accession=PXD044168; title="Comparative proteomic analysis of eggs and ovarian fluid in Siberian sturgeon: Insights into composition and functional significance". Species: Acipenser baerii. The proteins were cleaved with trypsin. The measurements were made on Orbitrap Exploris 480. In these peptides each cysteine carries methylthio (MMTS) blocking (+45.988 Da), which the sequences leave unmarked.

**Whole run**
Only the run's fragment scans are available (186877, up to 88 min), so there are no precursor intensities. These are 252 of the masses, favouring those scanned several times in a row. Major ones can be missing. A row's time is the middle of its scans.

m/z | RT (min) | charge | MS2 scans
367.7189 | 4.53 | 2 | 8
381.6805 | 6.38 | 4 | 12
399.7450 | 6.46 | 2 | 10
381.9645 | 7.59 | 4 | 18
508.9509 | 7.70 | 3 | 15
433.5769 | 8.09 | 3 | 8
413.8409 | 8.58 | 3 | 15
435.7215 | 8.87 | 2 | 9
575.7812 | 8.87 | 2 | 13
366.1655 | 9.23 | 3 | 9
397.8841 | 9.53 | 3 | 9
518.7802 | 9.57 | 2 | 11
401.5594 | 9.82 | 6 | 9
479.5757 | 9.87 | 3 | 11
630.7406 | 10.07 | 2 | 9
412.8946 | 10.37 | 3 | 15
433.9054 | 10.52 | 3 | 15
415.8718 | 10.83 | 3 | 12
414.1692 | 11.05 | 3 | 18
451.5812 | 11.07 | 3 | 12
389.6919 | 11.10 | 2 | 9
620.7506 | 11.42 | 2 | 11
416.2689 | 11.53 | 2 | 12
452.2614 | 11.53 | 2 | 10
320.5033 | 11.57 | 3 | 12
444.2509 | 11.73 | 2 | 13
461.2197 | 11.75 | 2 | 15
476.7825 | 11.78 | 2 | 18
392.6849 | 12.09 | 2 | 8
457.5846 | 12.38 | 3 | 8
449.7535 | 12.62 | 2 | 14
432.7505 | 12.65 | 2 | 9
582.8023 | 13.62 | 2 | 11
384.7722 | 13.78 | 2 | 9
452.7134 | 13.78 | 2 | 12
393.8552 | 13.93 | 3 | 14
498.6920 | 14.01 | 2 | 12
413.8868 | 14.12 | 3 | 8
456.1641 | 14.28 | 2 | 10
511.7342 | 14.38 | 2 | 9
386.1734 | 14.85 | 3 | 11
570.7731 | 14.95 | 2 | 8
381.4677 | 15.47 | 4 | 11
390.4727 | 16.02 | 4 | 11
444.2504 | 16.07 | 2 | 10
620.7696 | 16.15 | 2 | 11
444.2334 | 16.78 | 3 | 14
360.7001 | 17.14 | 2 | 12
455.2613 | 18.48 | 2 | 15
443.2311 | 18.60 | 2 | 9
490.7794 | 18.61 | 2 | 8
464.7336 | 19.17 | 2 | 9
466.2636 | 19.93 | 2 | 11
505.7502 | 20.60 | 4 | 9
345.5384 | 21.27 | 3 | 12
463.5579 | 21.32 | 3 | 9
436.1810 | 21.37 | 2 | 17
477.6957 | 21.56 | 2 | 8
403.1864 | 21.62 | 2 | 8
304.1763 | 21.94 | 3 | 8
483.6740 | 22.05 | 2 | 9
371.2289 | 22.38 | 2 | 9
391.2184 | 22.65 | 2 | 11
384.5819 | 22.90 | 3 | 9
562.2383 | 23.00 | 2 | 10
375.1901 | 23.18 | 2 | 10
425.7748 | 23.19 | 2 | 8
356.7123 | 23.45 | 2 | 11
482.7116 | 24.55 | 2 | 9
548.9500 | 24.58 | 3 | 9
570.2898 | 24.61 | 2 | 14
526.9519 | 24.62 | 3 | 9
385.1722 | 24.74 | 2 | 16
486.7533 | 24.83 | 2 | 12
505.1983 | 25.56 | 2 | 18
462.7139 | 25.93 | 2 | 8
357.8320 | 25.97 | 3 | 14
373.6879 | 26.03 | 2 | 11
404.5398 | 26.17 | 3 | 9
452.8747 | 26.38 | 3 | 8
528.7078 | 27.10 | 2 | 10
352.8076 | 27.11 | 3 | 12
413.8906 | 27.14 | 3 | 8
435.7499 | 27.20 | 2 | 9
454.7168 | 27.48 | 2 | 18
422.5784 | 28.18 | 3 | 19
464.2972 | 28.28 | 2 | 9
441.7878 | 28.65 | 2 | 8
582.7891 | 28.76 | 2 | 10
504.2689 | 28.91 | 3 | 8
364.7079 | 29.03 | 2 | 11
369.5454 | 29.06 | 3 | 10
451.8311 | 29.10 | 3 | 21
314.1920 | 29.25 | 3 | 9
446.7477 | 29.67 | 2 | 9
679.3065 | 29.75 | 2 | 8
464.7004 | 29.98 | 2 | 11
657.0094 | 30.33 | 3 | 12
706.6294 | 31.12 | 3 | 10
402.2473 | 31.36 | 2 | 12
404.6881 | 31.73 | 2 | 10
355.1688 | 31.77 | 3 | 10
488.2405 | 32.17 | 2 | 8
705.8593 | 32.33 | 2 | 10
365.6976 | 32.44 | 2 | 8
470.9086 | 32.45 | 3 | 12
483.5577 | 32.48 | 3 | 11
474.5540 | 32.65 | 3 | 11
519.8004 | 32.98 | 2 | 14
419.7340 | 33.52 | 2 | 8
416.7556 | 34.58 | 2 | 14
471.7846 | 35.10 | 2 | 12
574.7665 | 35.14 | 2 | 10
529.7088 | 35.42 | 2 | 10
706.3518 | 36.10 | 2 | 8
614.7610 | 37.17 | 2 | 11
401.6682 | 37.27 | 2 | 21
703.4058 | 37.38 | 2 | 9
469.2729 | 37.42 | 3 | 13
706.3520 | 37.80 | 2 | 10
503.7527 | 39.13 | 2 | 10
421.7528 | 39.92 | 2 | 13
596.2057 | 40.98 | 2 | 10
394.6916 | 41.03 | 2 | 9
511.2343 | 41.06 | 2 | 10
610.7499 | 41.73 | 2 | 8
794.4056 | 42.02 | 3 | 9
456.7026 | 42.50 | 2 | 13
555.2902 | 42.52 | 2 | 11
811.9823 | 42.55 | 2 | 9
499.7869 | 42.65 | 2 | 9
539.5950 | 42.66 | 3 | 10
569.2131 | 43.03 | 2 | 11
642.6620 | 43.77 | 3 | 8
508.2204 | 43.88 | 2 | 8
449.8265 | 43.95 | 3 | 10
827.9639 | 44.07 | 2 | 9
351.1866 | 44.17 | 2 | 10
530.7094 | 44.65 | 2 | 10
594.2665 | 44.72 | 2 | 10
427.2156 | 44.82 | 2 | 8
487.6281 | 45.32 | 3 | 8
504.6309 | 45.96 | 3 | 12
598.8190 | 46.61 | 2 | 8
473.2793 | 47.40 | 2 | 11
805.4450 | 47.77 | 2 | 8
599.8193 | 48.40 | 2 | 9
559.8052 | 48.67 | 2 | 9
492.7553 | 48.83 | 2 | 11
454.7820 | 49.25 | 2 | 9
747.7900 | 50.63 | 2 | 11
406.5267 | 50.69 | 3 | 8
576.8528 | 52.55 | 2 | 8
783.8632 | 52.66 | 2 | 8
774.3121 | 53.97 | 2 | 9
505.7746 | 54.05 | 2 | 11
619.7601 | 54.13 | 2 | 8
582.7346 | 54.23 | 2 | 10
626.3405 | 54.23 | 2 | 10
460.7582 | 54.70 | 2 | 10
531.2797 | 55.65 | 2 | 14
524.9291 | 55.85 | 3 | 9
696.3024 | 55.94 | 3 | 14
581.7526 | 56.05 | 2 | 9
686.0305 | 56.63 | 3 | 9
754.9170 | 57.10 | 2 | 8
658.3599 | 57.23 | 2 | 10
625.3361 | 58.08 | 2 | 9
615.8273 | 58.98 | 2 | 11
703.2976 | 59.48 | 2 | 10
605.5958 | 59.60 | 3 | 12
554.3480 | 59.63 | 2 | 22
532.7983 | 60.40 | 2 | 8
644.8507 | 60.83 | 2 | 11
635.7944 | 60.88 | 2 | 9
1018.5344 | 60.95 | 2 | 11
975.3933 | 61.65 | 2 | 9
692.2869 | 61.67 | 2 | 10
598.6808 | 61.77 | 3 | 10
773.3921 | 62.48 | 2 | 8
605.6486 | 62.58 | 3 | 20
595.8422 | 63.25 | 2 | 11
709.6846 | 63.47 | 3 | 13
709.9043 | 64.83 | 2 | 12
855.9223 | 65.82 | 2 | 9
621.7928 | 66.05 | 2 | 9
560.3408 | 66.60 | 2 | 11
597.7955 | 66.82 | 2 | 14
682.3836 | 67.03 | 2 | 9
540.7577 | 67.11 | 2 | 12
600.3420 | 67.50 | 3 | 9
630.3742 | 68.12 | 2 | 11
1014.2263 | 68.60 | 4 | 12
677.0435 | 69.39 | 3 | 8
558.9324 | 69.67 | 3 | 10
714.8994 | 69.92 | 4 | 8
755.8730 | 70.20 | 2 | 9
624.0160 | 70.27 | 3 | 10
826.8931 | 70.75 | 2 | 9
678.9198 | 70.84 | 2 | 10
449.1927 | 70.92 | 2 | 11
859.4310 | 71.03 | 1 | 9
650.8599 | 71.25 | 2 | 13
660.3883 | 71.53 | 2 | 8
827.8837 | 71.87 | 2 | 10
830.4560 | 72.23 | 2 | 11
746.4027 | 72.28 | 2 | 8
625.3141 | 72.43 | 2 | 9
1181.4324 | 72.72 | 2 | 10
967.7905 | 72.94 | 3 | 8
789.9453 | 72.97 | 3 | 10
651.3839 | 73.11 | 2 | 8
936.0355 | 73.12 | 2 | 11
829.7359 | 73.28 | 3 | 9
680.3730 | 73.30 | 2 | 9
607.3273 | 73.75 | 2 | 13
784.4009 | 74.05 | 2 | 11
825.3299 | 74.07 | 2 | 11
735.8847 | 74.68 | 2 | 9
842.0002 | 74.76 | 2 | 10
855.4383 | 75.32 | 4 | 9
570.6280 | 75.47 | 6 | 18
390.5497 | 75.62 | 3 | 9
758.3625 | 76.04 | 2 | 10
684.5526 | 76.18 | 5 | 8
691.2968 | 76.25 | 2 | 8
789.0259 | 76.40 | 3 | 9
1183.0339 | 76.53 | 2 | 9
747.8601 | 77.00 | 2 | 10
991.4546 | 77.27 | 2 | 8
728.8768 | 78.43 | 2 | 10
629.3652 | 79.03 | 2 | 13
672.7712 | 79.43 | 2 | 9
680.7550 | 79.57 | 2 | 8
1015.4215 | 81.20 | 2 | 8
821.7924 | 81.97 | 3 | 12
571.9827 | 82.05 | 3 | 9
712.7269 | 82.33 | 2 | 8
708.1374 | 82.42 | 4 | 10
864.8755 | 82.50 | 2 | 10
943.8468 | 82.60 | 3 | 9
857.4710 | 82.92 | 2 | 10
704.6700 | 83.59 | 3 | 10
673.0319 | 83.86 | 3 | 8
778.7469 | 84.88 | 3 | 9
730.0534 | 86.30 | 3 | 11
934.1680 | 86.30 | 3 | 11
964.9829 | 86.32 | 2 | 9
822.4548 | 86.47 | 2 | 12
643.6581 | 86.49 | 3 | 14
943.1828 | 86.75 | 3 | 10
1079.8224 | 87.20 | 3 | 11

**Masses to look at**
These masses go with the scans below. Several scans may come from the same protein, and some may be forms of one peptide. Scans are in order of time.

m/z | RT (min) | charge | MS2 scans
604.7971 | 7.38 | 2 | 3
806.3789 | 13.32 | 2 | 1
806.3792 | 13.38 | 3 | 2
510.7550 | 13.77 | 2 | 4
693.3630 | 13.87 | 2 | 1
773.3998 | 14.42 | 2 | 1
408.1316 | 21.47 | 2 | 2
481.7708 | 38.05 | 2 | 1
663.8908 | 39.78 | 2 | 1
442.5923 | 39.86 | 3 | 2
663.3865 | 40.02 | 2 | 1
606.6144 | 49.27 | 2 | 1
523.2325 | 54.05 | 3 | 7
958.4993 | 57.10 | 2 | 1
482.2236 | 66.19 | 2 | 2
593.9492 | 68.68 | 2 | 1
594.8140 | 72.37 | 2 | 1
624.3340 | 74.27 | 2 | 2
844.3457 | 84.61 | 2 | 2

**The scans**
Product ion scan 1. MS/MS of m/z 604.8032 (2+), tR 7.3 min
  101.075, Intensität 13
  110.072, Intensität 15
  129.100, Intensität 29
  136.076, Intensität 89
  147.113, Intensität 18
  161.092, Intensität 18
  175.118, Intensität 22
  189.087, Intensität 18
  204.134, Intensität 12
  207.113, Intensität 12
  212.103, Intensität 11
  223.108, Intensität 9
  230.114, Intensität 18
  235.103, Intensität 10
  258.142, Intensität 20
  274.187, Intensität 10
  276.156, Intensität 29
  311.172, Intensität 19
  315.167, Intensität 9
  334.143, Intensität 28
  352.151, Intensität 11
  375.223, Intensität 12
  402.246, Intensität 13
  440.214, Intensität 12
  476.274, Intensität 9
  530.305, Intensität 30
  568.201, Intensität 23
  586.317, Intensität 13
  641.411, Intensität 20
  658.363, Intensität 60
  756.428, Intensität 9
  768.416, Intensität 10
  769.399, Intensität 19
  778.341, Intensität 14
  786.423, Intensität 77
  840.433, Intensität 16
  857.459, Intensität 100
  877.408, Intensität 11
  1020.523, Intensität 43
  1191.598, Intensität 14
Proposed sequence: TSYAQQQQVR
Probability: 0.99
Competing matches: none close
Annotated peaks:
175.118  y1
274.187  y2
402.246  y3
530.305  y4
658.363  y5
786.423  y6
857.459  y7
1020.523  y8
189.087  b2
352.151  b3
769.399  y6-NH3
840.433  y7-NH3
334.143  b3-H2O
161.092  a2
136.076  Y immonium

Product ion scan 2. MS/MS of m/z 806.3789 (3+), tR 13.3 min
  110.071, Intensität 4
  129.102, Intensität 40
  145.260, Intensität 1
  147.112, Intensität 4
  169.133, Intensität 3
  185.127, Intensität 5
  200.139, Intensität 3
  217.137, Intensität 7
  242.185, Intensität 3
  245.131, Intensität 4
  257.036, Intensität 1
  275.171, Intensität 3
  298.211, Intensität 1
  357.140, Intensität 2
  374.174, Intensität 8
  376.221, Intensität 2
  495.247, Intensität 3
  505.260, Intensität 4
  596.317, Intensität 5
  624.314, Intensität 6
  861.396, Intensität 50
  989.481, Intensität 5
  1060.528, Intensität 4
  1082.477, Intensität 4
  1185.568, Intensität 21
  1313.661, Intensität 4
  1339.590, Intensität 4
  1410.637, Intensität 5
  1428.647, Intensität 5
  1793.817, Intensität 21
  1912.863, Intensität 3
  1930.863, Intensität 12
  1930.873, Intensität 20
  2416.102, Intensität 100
Proposed sequence: LMELHGEGGASSTSAKPSGDETGAK
Probability: 0.99
Competing matches: none close
Annotated peaks:
147.112  y1
275.171  y3
376.221  y4
505.260  y5
861.396  y9
989.481  y10
495.247  y10++
1060.528  y11
1793.817  y20
1930.873  y21
245.131  b2
374.174  b3
624.314  b5
1082.477  b11
1428.647  b15
1912.863  b20
129.102  y1-H2O
200.139  y2-H2O
1339.590  b14-H2O
1410.637  b15-H2O
217.137  a2
357.140  PSGD internal
110.071  H immonium

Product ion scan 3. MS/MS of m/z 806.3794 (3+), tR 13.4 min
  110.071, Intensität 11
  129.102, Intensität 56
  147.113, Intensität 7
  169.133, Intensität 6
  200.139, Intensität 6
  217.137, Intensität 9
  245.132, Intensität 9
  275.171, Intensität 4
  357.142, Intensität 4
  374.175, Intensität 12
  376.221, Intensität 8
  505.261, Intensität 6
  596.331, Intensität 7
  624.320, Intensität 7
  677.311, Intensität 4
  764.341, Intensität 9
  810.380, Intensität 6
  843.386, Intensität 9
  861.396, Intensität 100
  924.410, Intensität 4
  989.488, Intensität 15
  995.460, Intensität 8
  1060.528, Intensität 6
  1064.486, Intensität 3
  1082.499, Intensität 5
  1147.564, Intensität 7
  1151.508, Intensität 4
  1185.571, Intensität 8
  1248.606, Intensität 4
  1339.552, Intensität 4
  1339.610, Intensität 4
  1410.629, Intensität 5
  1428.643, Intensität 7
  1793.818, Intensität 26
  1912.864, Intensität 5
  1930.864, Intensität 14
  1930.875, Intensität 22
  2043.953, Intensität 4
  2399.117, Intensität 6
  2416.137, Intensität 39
The same precursor as scan 2 and at about the same time. The peaks in common include that scan's y3, y4, y5, y9, y10, y11, y20 and y21.
Proposed sequence: LMELHGEGGASSTSAKPSGDETGAK
Probability: 0.99
Competing matches: none close
Annotated peaks:
147.113  y1
275.171  y3
376.221  y4
505.261  y5
677.311  y7
764.341  y8
861.396  y9
989.488  y10
1060.528  y11
1147.564  y12
1248.606  y13
1793.818  y20
1930.875  y21
2043.953  y22
245.132  b2
374.175  b3
624.320  b5
810.380  b7
995.460  b10
1082.499  b11
1428.643  b15
1912.864  b20
129.102  y1-H2O
200.139  y2-H2O
843.386  y9-H2O
1064.486  b11-H2O
1151.508  b12-H2O
1410.629  b15-H2O
217.137  a2
357.142  PSGD internal
110.071  H immonium

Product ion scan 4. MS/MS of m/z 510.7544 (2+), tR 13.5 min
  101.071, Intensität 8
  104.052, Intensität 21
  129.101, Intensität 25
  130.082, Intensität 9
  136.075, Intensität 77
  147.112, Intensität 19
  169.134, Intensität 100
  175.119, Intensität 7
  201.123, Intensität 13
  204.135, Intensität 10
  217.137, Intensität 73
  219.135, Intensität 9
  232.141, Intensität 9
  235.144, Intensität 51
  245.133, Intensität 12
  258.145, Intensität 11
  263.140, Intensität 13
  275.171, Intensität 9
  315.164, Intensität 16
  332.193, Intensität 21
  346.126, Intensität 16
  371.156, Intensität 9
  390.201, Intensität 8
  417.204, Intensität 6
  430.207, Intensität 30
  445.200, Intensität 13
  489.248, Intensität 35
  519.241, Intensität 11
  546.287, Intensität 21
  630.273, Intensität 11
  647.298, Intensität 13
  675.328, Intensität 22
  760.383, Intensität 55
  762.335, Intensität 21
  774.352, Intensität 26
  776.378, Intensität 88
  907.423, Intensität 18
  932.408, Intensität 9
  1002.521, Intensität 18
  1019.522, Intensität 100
Proposed sequence: LMTEDVQGK
Probability: 0.99
Competing matches: none close
Annotated peaks:
147.112  y1
204.135  y2
332.193  y3
546.287  y5
675.328  y6
776.378  y7
907.423  y8
245.133  b2
129.101  y1-H2O
315.164  y3-NH3
445.200  y8-H2O++
217.137  a2
346.126  TED internal
101.071  Q immonium
104.052  M immonium

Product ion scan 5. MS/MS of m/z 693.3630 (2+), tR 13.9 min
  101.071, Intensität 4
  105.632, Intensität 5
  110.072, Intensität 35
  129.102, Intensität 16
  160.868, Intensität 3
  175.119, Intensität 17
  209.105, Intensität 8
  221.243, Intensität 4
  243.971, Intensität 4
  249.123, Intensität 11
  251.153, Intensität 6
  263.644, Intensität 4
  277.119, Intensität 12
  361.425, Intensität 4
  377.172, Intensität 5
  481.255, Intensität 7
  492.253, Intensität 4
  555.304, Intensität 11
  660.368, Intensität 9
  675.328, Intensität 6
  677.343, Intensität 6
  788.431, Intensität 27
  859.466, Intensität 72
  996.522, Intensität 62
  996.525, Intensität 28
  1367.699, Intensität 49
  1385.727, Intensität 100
Proposed sequence: EFLHAQEEVKR
Probability: 0.98
Competing matches: none close
Annotated peaks:
175.119  y1
660.368  y5
788.431  y6
859.466  y7
996.522  y8
555.304  y9++
277.119  b2
249.123  a2
1385.727  p
209.105  HA internal
251.153  LH internal
101.071  Q immonium
110.072  H immonium

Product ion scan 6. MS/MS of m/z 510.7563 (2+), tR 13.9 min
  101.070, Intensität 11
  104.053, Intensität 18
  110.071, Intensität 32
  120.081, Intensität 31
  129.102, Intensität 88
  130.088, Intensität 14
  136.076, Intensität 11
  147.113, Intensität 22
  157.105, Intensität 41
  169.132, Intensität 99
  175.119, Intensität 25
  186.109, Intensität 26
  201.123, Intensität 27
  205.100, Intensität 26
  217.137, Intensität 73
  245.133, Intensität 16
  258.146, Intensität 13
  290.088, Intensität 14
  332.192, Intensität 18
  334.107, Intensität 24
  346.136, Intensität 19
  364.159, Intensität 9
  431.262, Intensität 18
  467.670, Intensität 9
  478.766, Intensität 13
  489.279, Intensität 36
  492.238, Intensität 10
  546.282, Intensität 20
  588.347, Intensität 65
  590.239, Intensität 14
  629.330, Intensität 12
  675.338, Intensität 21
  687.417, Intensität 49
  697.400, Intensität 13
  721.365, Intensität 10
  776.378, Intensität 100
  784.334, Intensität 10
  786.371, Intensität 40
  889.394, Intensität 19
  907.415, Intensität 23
The same precursor as scan 4 and at about the same time. The peaks in common include that scan's b2, y1, y3, y5, y6, y7 and y8.
Proposed sequence: LMTEDVQGK
Probability: 0.98
Competing matches: none close
Annotated peaks:
147.113  y1
332.192  y3
431.262  y4
546.282  y5
675.338  y6
776.378  y7
907.415  y8
245.133  b2
590.239  b5
129.102  y1-H2O
130.088  y1-NH3
889.394  y8-H2O
217.137  a2
101.070  Q immonium
104.053  M immonium

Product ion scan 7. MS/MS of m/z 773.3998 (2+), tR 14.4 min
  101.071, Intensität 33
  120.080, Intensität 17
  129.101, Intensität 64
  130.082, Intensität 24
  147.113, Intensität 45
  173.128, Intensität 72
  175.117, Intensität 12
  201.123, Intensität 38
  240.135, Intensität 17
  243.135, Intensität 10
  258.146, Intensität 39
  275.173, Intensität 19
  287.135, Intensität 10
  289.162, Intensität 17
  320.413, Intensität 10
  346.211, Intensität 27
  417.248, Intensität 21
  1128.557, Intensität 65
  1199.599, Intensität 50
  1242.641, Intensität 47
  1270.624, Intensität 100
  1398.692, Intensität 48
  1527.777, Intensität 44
Proposed sequence: TVSPDRTELEAAQK selected as M+1
Probability: 0.90
Competing matches: none close
Annotated peaks:
147.113  y1
275.173  y2
346.211  y3
417.248  y4
201.123  b2
1128.557  b10
1199.599  b11
1270.624  b12
1398.692  b13
129.101  y1-H2O
258.146  y2-NH3
173.128  a2
1242.641  a12
243.135  EL internal
101.071  Q immonium

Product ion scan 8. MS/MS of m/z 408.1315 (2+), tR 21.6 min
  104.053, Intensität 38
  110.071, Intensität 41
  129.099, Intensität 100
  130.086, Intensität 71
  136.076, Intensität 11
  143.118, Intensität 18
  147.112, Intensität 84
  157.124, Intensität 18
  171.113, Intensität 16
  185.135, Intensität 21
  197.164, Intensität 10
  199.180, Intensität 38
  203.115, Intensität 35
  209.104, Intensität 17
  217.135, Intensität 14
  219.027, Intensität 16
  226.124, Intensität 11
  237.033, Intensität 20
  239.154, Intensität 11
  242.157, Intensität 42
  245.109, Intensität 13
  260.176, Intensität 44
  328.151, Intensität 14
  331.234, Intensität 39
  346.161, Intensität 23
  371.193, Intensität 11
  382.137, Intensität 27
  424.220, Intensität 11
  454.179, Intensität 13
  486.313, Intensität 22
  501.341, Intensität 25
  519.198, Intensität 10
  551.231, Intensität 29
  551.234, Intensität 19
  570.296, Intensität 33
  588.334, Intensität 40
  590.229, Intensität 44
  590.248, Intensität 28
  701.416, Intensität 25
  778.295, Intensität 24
Proposed sequence: CDPSACK
Probability: 0.95
Competing matches: none close
Annotated peaks:
147.112  y1
454.179  y4
551.231  y5
130.086  y1-NH3
237.033  a2

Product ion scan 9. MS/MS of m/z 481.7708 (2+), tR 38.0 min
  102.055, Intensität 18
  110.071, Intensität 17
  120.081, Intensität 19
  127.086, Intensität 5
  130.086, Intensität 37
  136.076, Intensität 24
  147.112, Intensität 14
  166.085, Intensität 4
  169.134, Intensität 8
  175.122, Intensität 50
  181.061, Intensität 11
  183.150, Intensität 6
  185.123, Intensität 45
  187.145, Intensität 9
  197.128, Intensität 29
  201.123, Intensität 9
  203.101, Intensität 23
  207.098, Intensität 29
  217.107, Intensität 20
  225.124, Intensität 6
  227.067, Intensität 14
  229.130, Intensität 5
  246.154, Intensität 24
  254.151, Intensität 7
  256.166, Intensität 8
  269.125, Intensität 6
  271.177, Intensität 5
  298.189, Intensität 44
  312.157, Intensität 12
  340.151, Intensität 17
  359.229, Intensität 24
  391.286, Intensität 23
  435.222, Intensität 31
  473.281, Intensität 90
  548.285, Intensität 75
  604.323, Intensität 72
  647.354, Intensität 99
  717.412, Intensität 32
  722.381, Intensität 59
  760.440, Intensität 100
Proposed sequence: TTLVIMER
Probability: 0.70
Competing matches: something unlisted, probability 0.30
Annotated peaks:
175.122  y1
548.285  y4
647.354  y5
760.440  y6
203.101  b2
102.055  E immonium

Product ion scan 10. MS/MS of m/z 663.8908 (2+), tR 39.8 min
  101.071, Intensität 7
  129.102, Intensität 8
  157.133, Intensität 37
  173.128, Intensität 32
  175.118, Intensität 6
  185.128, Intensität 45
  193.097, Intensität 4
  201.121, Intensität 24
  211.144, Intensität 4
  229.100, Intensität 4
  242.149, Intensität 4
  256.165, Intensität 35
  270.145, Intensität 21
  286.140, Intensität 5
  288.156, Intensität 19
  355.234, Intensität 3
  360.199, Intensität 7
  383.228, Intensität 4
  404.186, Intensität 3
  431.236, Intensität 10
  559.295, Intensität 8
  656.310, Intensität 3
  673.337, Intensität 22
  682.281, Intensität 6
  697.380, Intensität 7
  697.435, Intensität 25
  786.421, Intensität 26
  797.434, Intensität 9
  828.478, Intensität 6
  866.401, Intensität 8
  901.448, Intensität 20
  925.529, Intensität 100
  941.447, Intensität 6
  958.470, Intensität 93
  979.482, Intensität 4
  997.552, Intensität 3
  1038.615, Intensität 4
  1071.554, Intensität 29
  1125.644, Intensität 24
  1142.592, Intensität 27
Proposed sequence: TVSLPMPIRPSK selected as M+1
Probability: 0.85
Competing matches: something unlisted, probability 0.15
Annotated peaks:
697.435  y6
828.478  y7
925.529  y8
1038.615  y9
1125.644  y10
201.121  b2
288.156  b3
129.102  y1-H2O
270.145  b3-H2O
383.228  b4-H2O
173.128  a2

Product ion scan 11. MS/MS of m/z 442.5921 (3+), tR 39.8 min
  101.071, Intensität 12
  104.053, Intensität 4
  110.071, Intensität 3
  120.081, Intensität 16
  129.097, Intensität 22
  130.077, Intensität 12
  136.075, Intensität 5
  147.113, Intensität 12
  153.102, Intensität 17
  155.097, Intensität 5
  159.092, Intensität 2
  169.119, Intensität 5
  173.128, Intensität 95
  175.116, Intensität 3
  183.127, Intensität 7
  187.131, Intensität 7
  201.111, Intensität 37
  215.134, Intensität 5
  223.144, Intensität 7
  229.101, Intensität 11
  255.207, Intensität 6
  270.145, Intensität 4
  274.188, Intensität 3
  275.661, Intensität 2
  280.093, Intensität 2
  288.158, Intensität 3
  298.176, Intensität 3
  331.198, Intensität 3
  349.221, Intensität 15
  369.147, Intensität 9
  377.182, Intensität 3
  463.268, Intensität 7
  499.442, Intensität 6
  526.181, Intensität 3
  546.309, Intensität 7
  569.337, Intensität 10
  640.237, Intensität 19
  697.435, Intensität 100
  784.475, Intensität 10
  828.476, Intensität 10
Proposed sequence: TVSLPMPIRPSK
Probability: 0.99
Competing matches: none close
Annotated peaks:
147.113  y1
331.198  y3
697.435  y6
349.221  y6++
828.476  y7
463.268  y8++
288.158  b3
270.145  b3-H2O
173.128  a2
229.101  PM internal
298.176  SLP internal
104.053  M immonium

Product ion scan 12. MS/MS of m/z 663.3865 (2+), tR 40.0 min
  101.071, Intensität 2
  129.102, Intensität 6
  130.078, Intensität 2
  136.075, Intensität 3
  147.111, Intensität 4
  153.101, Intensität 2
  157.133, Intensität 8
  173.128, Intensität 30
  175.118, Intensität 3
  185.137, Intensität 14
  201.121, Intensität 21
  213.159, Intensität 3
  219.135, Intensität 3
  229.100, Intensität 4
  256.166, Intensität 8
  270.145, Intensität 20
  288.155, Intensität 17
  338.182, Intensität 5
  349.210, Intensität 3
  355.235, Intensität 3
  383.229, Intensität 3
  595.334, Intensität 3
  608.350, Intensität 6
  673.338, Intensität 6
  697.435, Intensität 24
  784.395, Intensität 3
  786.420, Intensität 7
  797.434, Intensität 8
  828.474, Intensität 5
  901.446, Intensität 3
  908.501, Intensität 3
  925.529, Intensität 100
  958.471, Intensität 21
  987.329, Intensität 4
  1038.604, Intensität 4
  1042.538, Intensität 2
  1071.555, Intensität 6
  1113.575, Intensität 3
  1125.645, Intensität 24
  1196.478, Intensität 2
The same neutral mass as scan 11, at another charge and at about the same time. The peaks in common include that scan's b3, y1, y6 and y7.
Proposed sequence: TVSLPMPIRPSK
Probability: 0.95
Competing matches: none close
Annotated peaks:
147.111  y1
697.435  y6
828.474  y7
925.529  y8
1038.604  y9
1125.645  y10
201.121  b2
288.155  b3
129.102  y1-H2O
908.501  y8-NH3
270.145  b3-H2O
383.229  b4-H2O
173.128  a2
229.100  PM internal
595.334  PMPIR internal

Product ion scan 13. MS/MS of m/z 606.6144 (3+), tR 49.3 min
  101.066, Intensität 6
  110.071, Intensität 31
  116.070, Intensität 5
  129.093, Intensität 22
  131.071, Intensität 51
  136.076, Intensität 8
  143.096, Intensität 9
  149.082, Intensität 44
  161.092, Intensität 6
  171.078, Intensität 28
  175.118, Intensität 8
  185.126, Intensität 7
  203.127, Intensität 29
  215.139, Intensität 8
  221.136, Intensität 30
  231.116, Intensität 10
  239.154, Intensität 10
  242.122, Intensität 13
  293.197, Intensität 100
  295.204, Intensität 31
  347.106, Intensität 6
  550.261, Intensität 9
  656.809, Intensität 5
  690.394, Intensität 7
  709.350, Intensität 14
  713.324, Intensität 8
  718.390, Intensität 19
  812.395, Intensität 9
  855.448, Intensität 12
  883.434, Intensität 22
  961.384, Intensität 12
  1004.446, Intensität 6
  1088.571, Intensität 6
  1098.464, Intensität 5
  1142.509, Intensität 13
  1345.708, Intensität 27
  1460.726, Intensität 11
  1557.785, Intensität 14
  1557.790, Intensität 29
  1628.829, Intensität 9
Proposed sequence: RVDVTFHCVYPYDR selected as M+2
Probability: 0.90
Competing matches: none close
Annotated peaks:
175.118  y1
550.261  y4
713.324  y5
812.395  y6
961.384  y7
1098.464  y8
718.390  b6
855.448  b7
1004.446  b8
239.154  b2-NH3
690.394  a6
110.071  H immonium
136.076  Y immonium

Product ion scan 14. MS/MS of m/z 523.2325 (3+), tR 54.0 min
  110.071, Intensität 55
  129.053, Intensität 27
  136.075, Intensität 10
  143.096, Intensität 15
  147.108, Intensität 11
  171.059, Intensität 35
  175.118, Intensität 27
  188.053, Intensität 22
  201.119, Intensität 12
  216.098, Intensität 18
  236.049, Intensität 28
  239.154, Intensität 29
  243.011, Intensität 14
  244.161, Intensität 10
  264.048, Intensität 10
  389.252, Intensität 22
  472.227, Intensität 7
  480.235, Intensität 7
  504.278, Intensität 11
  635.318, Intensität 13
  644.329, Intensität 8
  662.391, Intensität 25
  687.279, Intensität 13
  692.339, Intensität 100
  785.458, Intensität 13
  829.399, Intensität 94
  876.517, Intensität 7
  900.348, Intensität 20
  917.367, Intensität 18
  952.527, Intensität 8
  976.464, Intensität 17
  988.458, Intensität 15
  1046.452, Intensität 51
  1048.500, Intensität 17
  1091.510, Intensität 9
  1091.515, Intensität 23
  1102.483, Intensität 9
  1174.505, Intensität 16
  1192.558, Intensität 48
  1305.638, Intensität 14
Proposed sequence: NCLTNFHGMDLTR
Probability: 0.99
Competing matches: none close
Annotated peaks:
175.118  y1
389.252  y3
504.278  y4
635.318  y5
692.339  y6
829.399  y7
976.464  y8
264.048  b2
236.049  a2
216.098  TN internal
110.071  H immonium

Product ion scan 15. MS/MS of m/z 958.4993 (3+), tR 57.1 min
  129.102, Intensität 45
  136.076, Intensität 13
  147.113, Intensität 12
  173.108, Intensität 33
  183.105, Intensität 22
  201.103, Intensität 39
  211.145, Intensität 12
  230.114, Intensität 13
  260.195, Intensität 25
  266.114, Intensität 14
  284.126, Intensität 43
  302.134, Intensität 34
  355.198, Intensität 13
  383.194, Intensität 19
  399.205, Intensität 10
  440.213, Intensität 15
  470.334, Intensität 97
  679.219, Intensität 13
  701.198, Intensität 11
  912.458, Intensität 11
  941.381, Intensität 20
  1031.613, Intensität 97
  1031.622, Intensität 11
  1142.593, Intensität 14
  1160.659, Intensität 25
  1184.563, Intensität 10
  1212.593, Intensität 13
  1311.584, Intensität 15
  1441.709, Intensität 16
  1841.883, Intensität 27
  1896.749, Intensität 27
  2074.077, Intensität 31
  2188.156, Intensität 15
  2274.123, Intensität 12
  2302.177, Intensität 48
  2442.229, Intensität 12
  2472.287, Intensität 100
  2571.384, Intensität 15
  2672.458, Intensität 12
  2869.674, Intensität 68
Proposed sequence: EATVGIDIYKDDTYKEPYTTVPILK selected as M+1
Probability: 0.90
Competing matches: none close
Annotated peaks:
147.113  y1
260.195  y2
470.334  y4
1031.613  y9
1160.659  y10
2074.077  y17
2302.177  y19
2472.287  y21
302.134  b3
1841.883  b16
129.102  y1-H2O
1142.593  y19-H2O++
284.126  b3-H2O
383.194  b4-H2O
440.213  b5-H2O
211.145  PI internal
355.198  KEP internal
136.076  Y immonium

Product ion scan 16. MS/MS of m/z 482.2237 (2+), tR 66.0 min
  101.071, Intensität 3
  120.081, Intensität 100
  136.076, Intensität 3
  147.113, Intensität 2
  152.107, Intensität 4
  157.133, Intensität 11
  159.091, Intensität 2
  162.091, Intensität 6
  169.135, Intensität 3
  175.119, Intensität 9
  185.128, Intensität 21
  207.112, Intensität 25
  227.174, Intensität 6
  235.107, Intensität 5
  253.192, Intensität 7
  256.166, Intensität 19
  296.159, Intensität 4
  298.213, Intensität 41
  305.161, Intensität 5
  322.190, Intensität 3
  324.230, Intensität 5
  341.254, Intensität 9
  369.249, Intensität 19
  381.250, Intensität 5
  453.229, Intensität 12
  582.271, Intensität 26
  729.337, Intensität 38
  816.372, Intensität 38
Proposed sequence: FSFEMFR
Probability: 0.99
Competing matches: none close
Annotated peaks:
175.119  y1
322.190  y2
453.229  y3
582.271  y4
729.337  y5
816.372  y6
235.107  b2
305.161  y2-NH3
207.112  a2
120.081  F immonium

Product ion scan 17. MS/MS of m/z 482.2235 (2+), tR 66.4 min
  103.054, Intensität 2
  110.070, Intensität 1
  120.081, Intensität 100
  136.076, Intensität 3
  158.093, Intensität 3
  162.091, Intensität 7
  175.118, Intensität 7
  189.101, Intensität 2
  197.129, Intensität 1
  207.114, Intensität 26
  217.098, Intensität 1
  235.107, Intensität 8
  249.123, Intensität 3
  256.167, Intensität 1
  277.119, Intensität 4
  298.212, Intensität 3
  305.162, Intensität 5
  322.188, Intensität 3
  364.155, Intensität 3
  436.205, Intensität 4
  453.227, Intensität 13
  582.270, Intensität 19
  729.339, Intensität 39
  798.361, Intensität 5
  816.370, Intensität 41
Same precursor as scan 16 and at about the same time. Recurring here: that scan's b2, y1, y2, y3, y4, y5 and y6.
Proposed sequence: FSFEMFR
Probability: 0.99
Competing matches: none close
Annotated peaks:
175.118  y1
322.188  y2
453.227  y3
582.270  y4
729.339  y5
816.370  y6
235.107  b2
158.093  y1-NH3
305.162  y2-NH3
436.205  y3-NH3
798.361  y6-H2O
217.098  b2-H2O
207.114  a2
249.123  FE-CO internal
277.119  FE internal
120.081  F immonium

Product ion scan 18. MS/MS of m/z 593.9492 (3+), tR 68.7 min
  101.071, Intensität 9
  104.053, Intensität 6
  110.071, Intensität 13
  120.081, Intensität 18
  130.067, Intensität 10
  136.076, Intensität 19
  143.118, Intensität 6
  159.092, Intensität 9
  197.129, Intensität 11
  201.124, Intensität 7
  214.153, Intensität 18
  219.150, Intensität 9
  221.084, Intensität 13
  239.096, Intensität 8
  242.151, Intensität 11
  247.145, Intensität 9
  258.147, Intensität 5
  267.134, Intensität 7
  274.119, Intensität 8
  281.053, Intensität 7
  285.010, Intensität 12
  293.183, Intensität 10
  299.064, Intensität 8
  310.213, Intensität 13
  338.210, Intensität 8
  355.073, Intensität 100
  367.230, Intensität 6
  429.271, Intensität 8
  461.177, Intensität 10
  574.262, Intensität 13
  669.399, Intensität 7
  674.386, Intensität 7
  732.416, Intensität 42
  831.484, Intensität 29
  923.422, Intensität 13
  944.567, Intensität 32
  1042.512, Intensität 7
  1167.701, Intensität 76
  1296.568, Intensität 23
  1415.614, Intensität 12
Proposed sequence: FVVHPFEWYLHCR selected as M+1
Probability: 0.80
Competing matches: something unlisted, probability 0.20
Annotated peaks:
461.177  y3
574.262  y4
1296.568  y9
247.145  b2
1042.512  b8
1415.614  y10-H2O
219.150  a2
110.071  H immonium
120.081  F immonium
136.076  Y immonium
159.092  W immonium

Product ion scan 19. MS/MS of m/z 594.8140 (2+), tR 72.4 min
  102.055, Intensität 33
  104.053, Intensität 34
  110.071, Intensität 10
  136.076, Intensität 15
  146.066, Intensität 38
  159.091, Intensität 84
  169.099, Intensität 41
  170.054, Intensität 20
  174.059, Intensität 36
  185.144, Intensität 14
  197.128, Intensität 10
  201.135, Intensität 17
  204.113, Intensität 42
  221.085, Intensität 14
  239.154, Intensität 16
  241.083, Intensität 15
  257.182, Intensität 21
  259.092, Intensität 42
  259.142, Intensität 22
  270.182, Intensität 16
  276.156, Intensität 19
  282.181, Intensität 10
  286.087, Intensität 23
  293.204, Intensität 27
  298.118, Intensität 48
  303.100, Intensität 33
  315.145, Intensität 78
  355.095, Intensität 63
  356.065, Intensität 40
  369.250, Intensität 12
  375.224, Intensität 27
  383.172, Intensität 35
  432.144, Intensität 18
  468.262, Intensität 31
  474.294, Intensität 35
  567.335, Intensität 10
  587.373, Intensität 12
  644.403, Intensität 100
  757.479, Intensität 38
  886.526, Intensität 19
Proposed sequence: [Acetyl]-MEEIGIVVEK
Probability: 0.99
Competing matches: none close
Annotated peaks:
276.156  y2
375.224  y3
474.294  y4
587.373  y5
644.403  y6
757.479  y7
886.526  y8
174.059  b1
303.100  b2
432.144  b3
146.066  a1
270.182  GIV internal
369.250  GIVV internal
102.055  E immonium
104.053  M immonium

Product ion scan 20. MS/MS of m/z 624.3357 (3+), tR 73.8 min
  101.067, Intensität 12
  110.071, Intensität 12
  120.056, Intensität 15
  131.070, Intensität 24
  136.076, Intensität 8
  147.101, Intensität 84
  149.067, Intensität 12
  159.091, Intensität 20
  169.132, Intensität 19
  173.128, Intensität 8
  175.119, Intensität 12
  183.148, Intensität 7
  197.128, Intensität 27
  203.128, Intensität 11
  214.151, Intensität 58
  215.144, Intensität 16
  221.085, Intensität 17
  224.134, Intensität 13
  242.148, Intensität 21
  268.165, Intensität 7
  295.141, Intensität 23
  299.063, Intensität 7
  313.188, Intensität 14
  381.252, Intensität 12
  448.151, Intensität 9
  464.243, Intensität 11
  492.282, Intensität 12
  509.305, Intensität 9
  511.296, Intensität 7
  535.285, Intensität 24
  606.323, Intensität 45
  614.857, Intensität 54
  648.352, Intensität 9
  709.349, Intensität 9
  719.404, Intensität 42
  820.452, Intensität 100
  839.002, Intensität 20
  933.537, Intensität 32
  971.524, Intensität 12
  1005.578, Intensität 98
Proposed sequence: no confident match
Seems to contain ions of: QIAITLAATSTR/2 at m/z 623.36, with y1 175.119, b2 242.148, b3 313.188, y4 464.243, y5 535.285, y6 606.323, y7 719.404, y8 820.452, y9 933.537

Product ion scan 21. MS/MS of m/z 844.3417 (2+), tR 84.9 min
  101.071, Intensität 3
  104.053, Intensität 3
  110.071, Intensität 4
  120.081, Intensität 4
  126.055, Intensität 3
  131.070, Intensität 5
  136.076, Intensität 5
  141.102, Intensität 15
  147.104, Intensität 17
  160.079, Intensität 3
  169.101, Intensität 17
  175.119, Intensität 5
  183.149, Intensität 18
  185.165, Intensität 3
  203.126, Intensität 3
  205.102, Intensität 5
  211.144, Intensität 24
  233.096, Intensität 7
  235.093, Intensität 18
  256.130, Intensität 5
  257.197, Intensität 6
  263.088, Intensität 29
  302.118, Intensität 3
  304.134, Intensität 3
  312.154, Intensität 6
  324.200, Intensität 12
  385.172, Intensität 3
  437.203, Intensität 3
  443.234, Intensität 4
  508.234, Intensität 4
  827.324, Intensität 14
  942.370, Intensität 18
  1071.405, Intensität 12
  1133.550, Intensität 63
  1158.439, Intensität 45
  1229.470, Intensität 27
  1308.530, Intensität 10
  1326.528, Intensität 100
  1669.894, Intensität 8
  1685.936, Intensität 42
Proposed sequence: LCVPASEDACVAICR
Probability: 0.99
Competing matches: none close
Annotated peaks:
175.119  y1
437.203  y3
508.234  y4
827.324  y7
942.370  y8
1071.405  y9
1158.439  y10
1229.470  y11
1326.528  y12
263.088  b2
1308.530  y12-H2O
235.093  a2
256.130  PAS internal
385.172  PASE internal

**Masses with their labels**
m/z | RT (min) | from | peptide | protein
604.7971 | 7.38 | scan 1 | TSYAQQQQVR | RPS3A
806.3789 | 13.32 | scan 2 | LMELHGEGGASSTSAKPSGDETGAK | RPS3A
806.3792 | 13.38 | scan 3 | LMELHGEGGASSTSAKPSGDETGAK | RPS3A
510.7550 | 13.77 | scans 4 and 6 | LMTEDVQGK | RPS3A
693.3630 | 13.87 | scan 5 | EFLHAQEEVKR | PSMC4
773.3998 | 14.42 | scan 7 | TVSPDRTELEAAQK selected as M+1 | Importin subunit beta-1 (A0A444UBZ2)
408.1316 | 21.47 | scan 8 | CDPSACK | Y+L amino acid transporter 2 (A0A662YUZ7)
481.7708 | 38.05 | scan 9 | TTLVIMER (uncertain) | Importin subunit beta-1 (A0A444UBZ2), if the peptide is right
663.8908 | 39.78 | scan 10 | TVSLPMPIRPSK selected as M+1 | Y+L amino acid transporter 2 (A0A662YUZ7)
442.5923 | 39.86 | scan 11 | TVSLPMPIRPSK | Y+L amino acid transporter 2 (A0A662YUZ7)
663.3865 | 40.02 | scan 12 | TVSLPMPIRPSK | Y+L amino acid transporter 2 (A0A662YUZ7)
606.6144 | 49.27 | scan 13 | RVDVTFHCVYPYDR selected as M+2 | Y+L amino acid transporter 2 (A0A662YUZ7)
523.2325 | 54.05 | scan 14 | NCLTNFHGMDLTR | RPS3A
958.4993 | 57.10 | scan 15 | EATVGIDIYKDDTYKEPYTTVPILK selected as M+1 | Y+L amino acid transporter 2 (A0A662YUZ7)
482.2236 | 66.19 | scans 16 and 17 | FSFEMFR | Y+L amino acid transporter 2 (A0A662YUZ7)
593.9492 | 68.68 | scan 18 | FVVHPFEWYLHCR selected as M+1 (uncertain) | Y+L amino acid transporter 2 (A0A662YUZ7), if the peptide is right
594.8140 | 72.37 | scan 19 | [Acetyl]-MEEIGIVVEK | PSMC4
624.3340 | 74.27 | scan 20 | unlabelled | -
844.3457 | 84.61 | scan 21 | LCVPASEDACVAICR | Y+L amino acid transporter 2 (A0A662YUZ7)

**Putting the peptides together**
- Scans 1, 2, 3, 4, 6 and 14: 4 peptides of Small ribosomal subunit protein eS1 (RPS3A, A0A662Z1A6, Acipenser ruthenus). These scans cover residues 86-107, 153-162 and 228-252 of its 267 residues.
- Scans 5 and 19: 2 peptides of 26S proteasome regulatory subunit 6B (PSMC4, A0AAD8CQX6, Acipenser oxyrinchus). These scans cover residues 1-10 and 71-81 of its 418 residues.
- Scans 8, 10, 11, 12, 13, 15, 16, 17 and 21: 6 peptides of Y+L amino acid transporter 2 (EOD39_10982, A0A662YUZ7, Acipenser ruthenus). These scans cover residues 491-497, 620-645, 656-680, 749-755 and 771-785 of its 866 residues. Scan 18 may belong here too.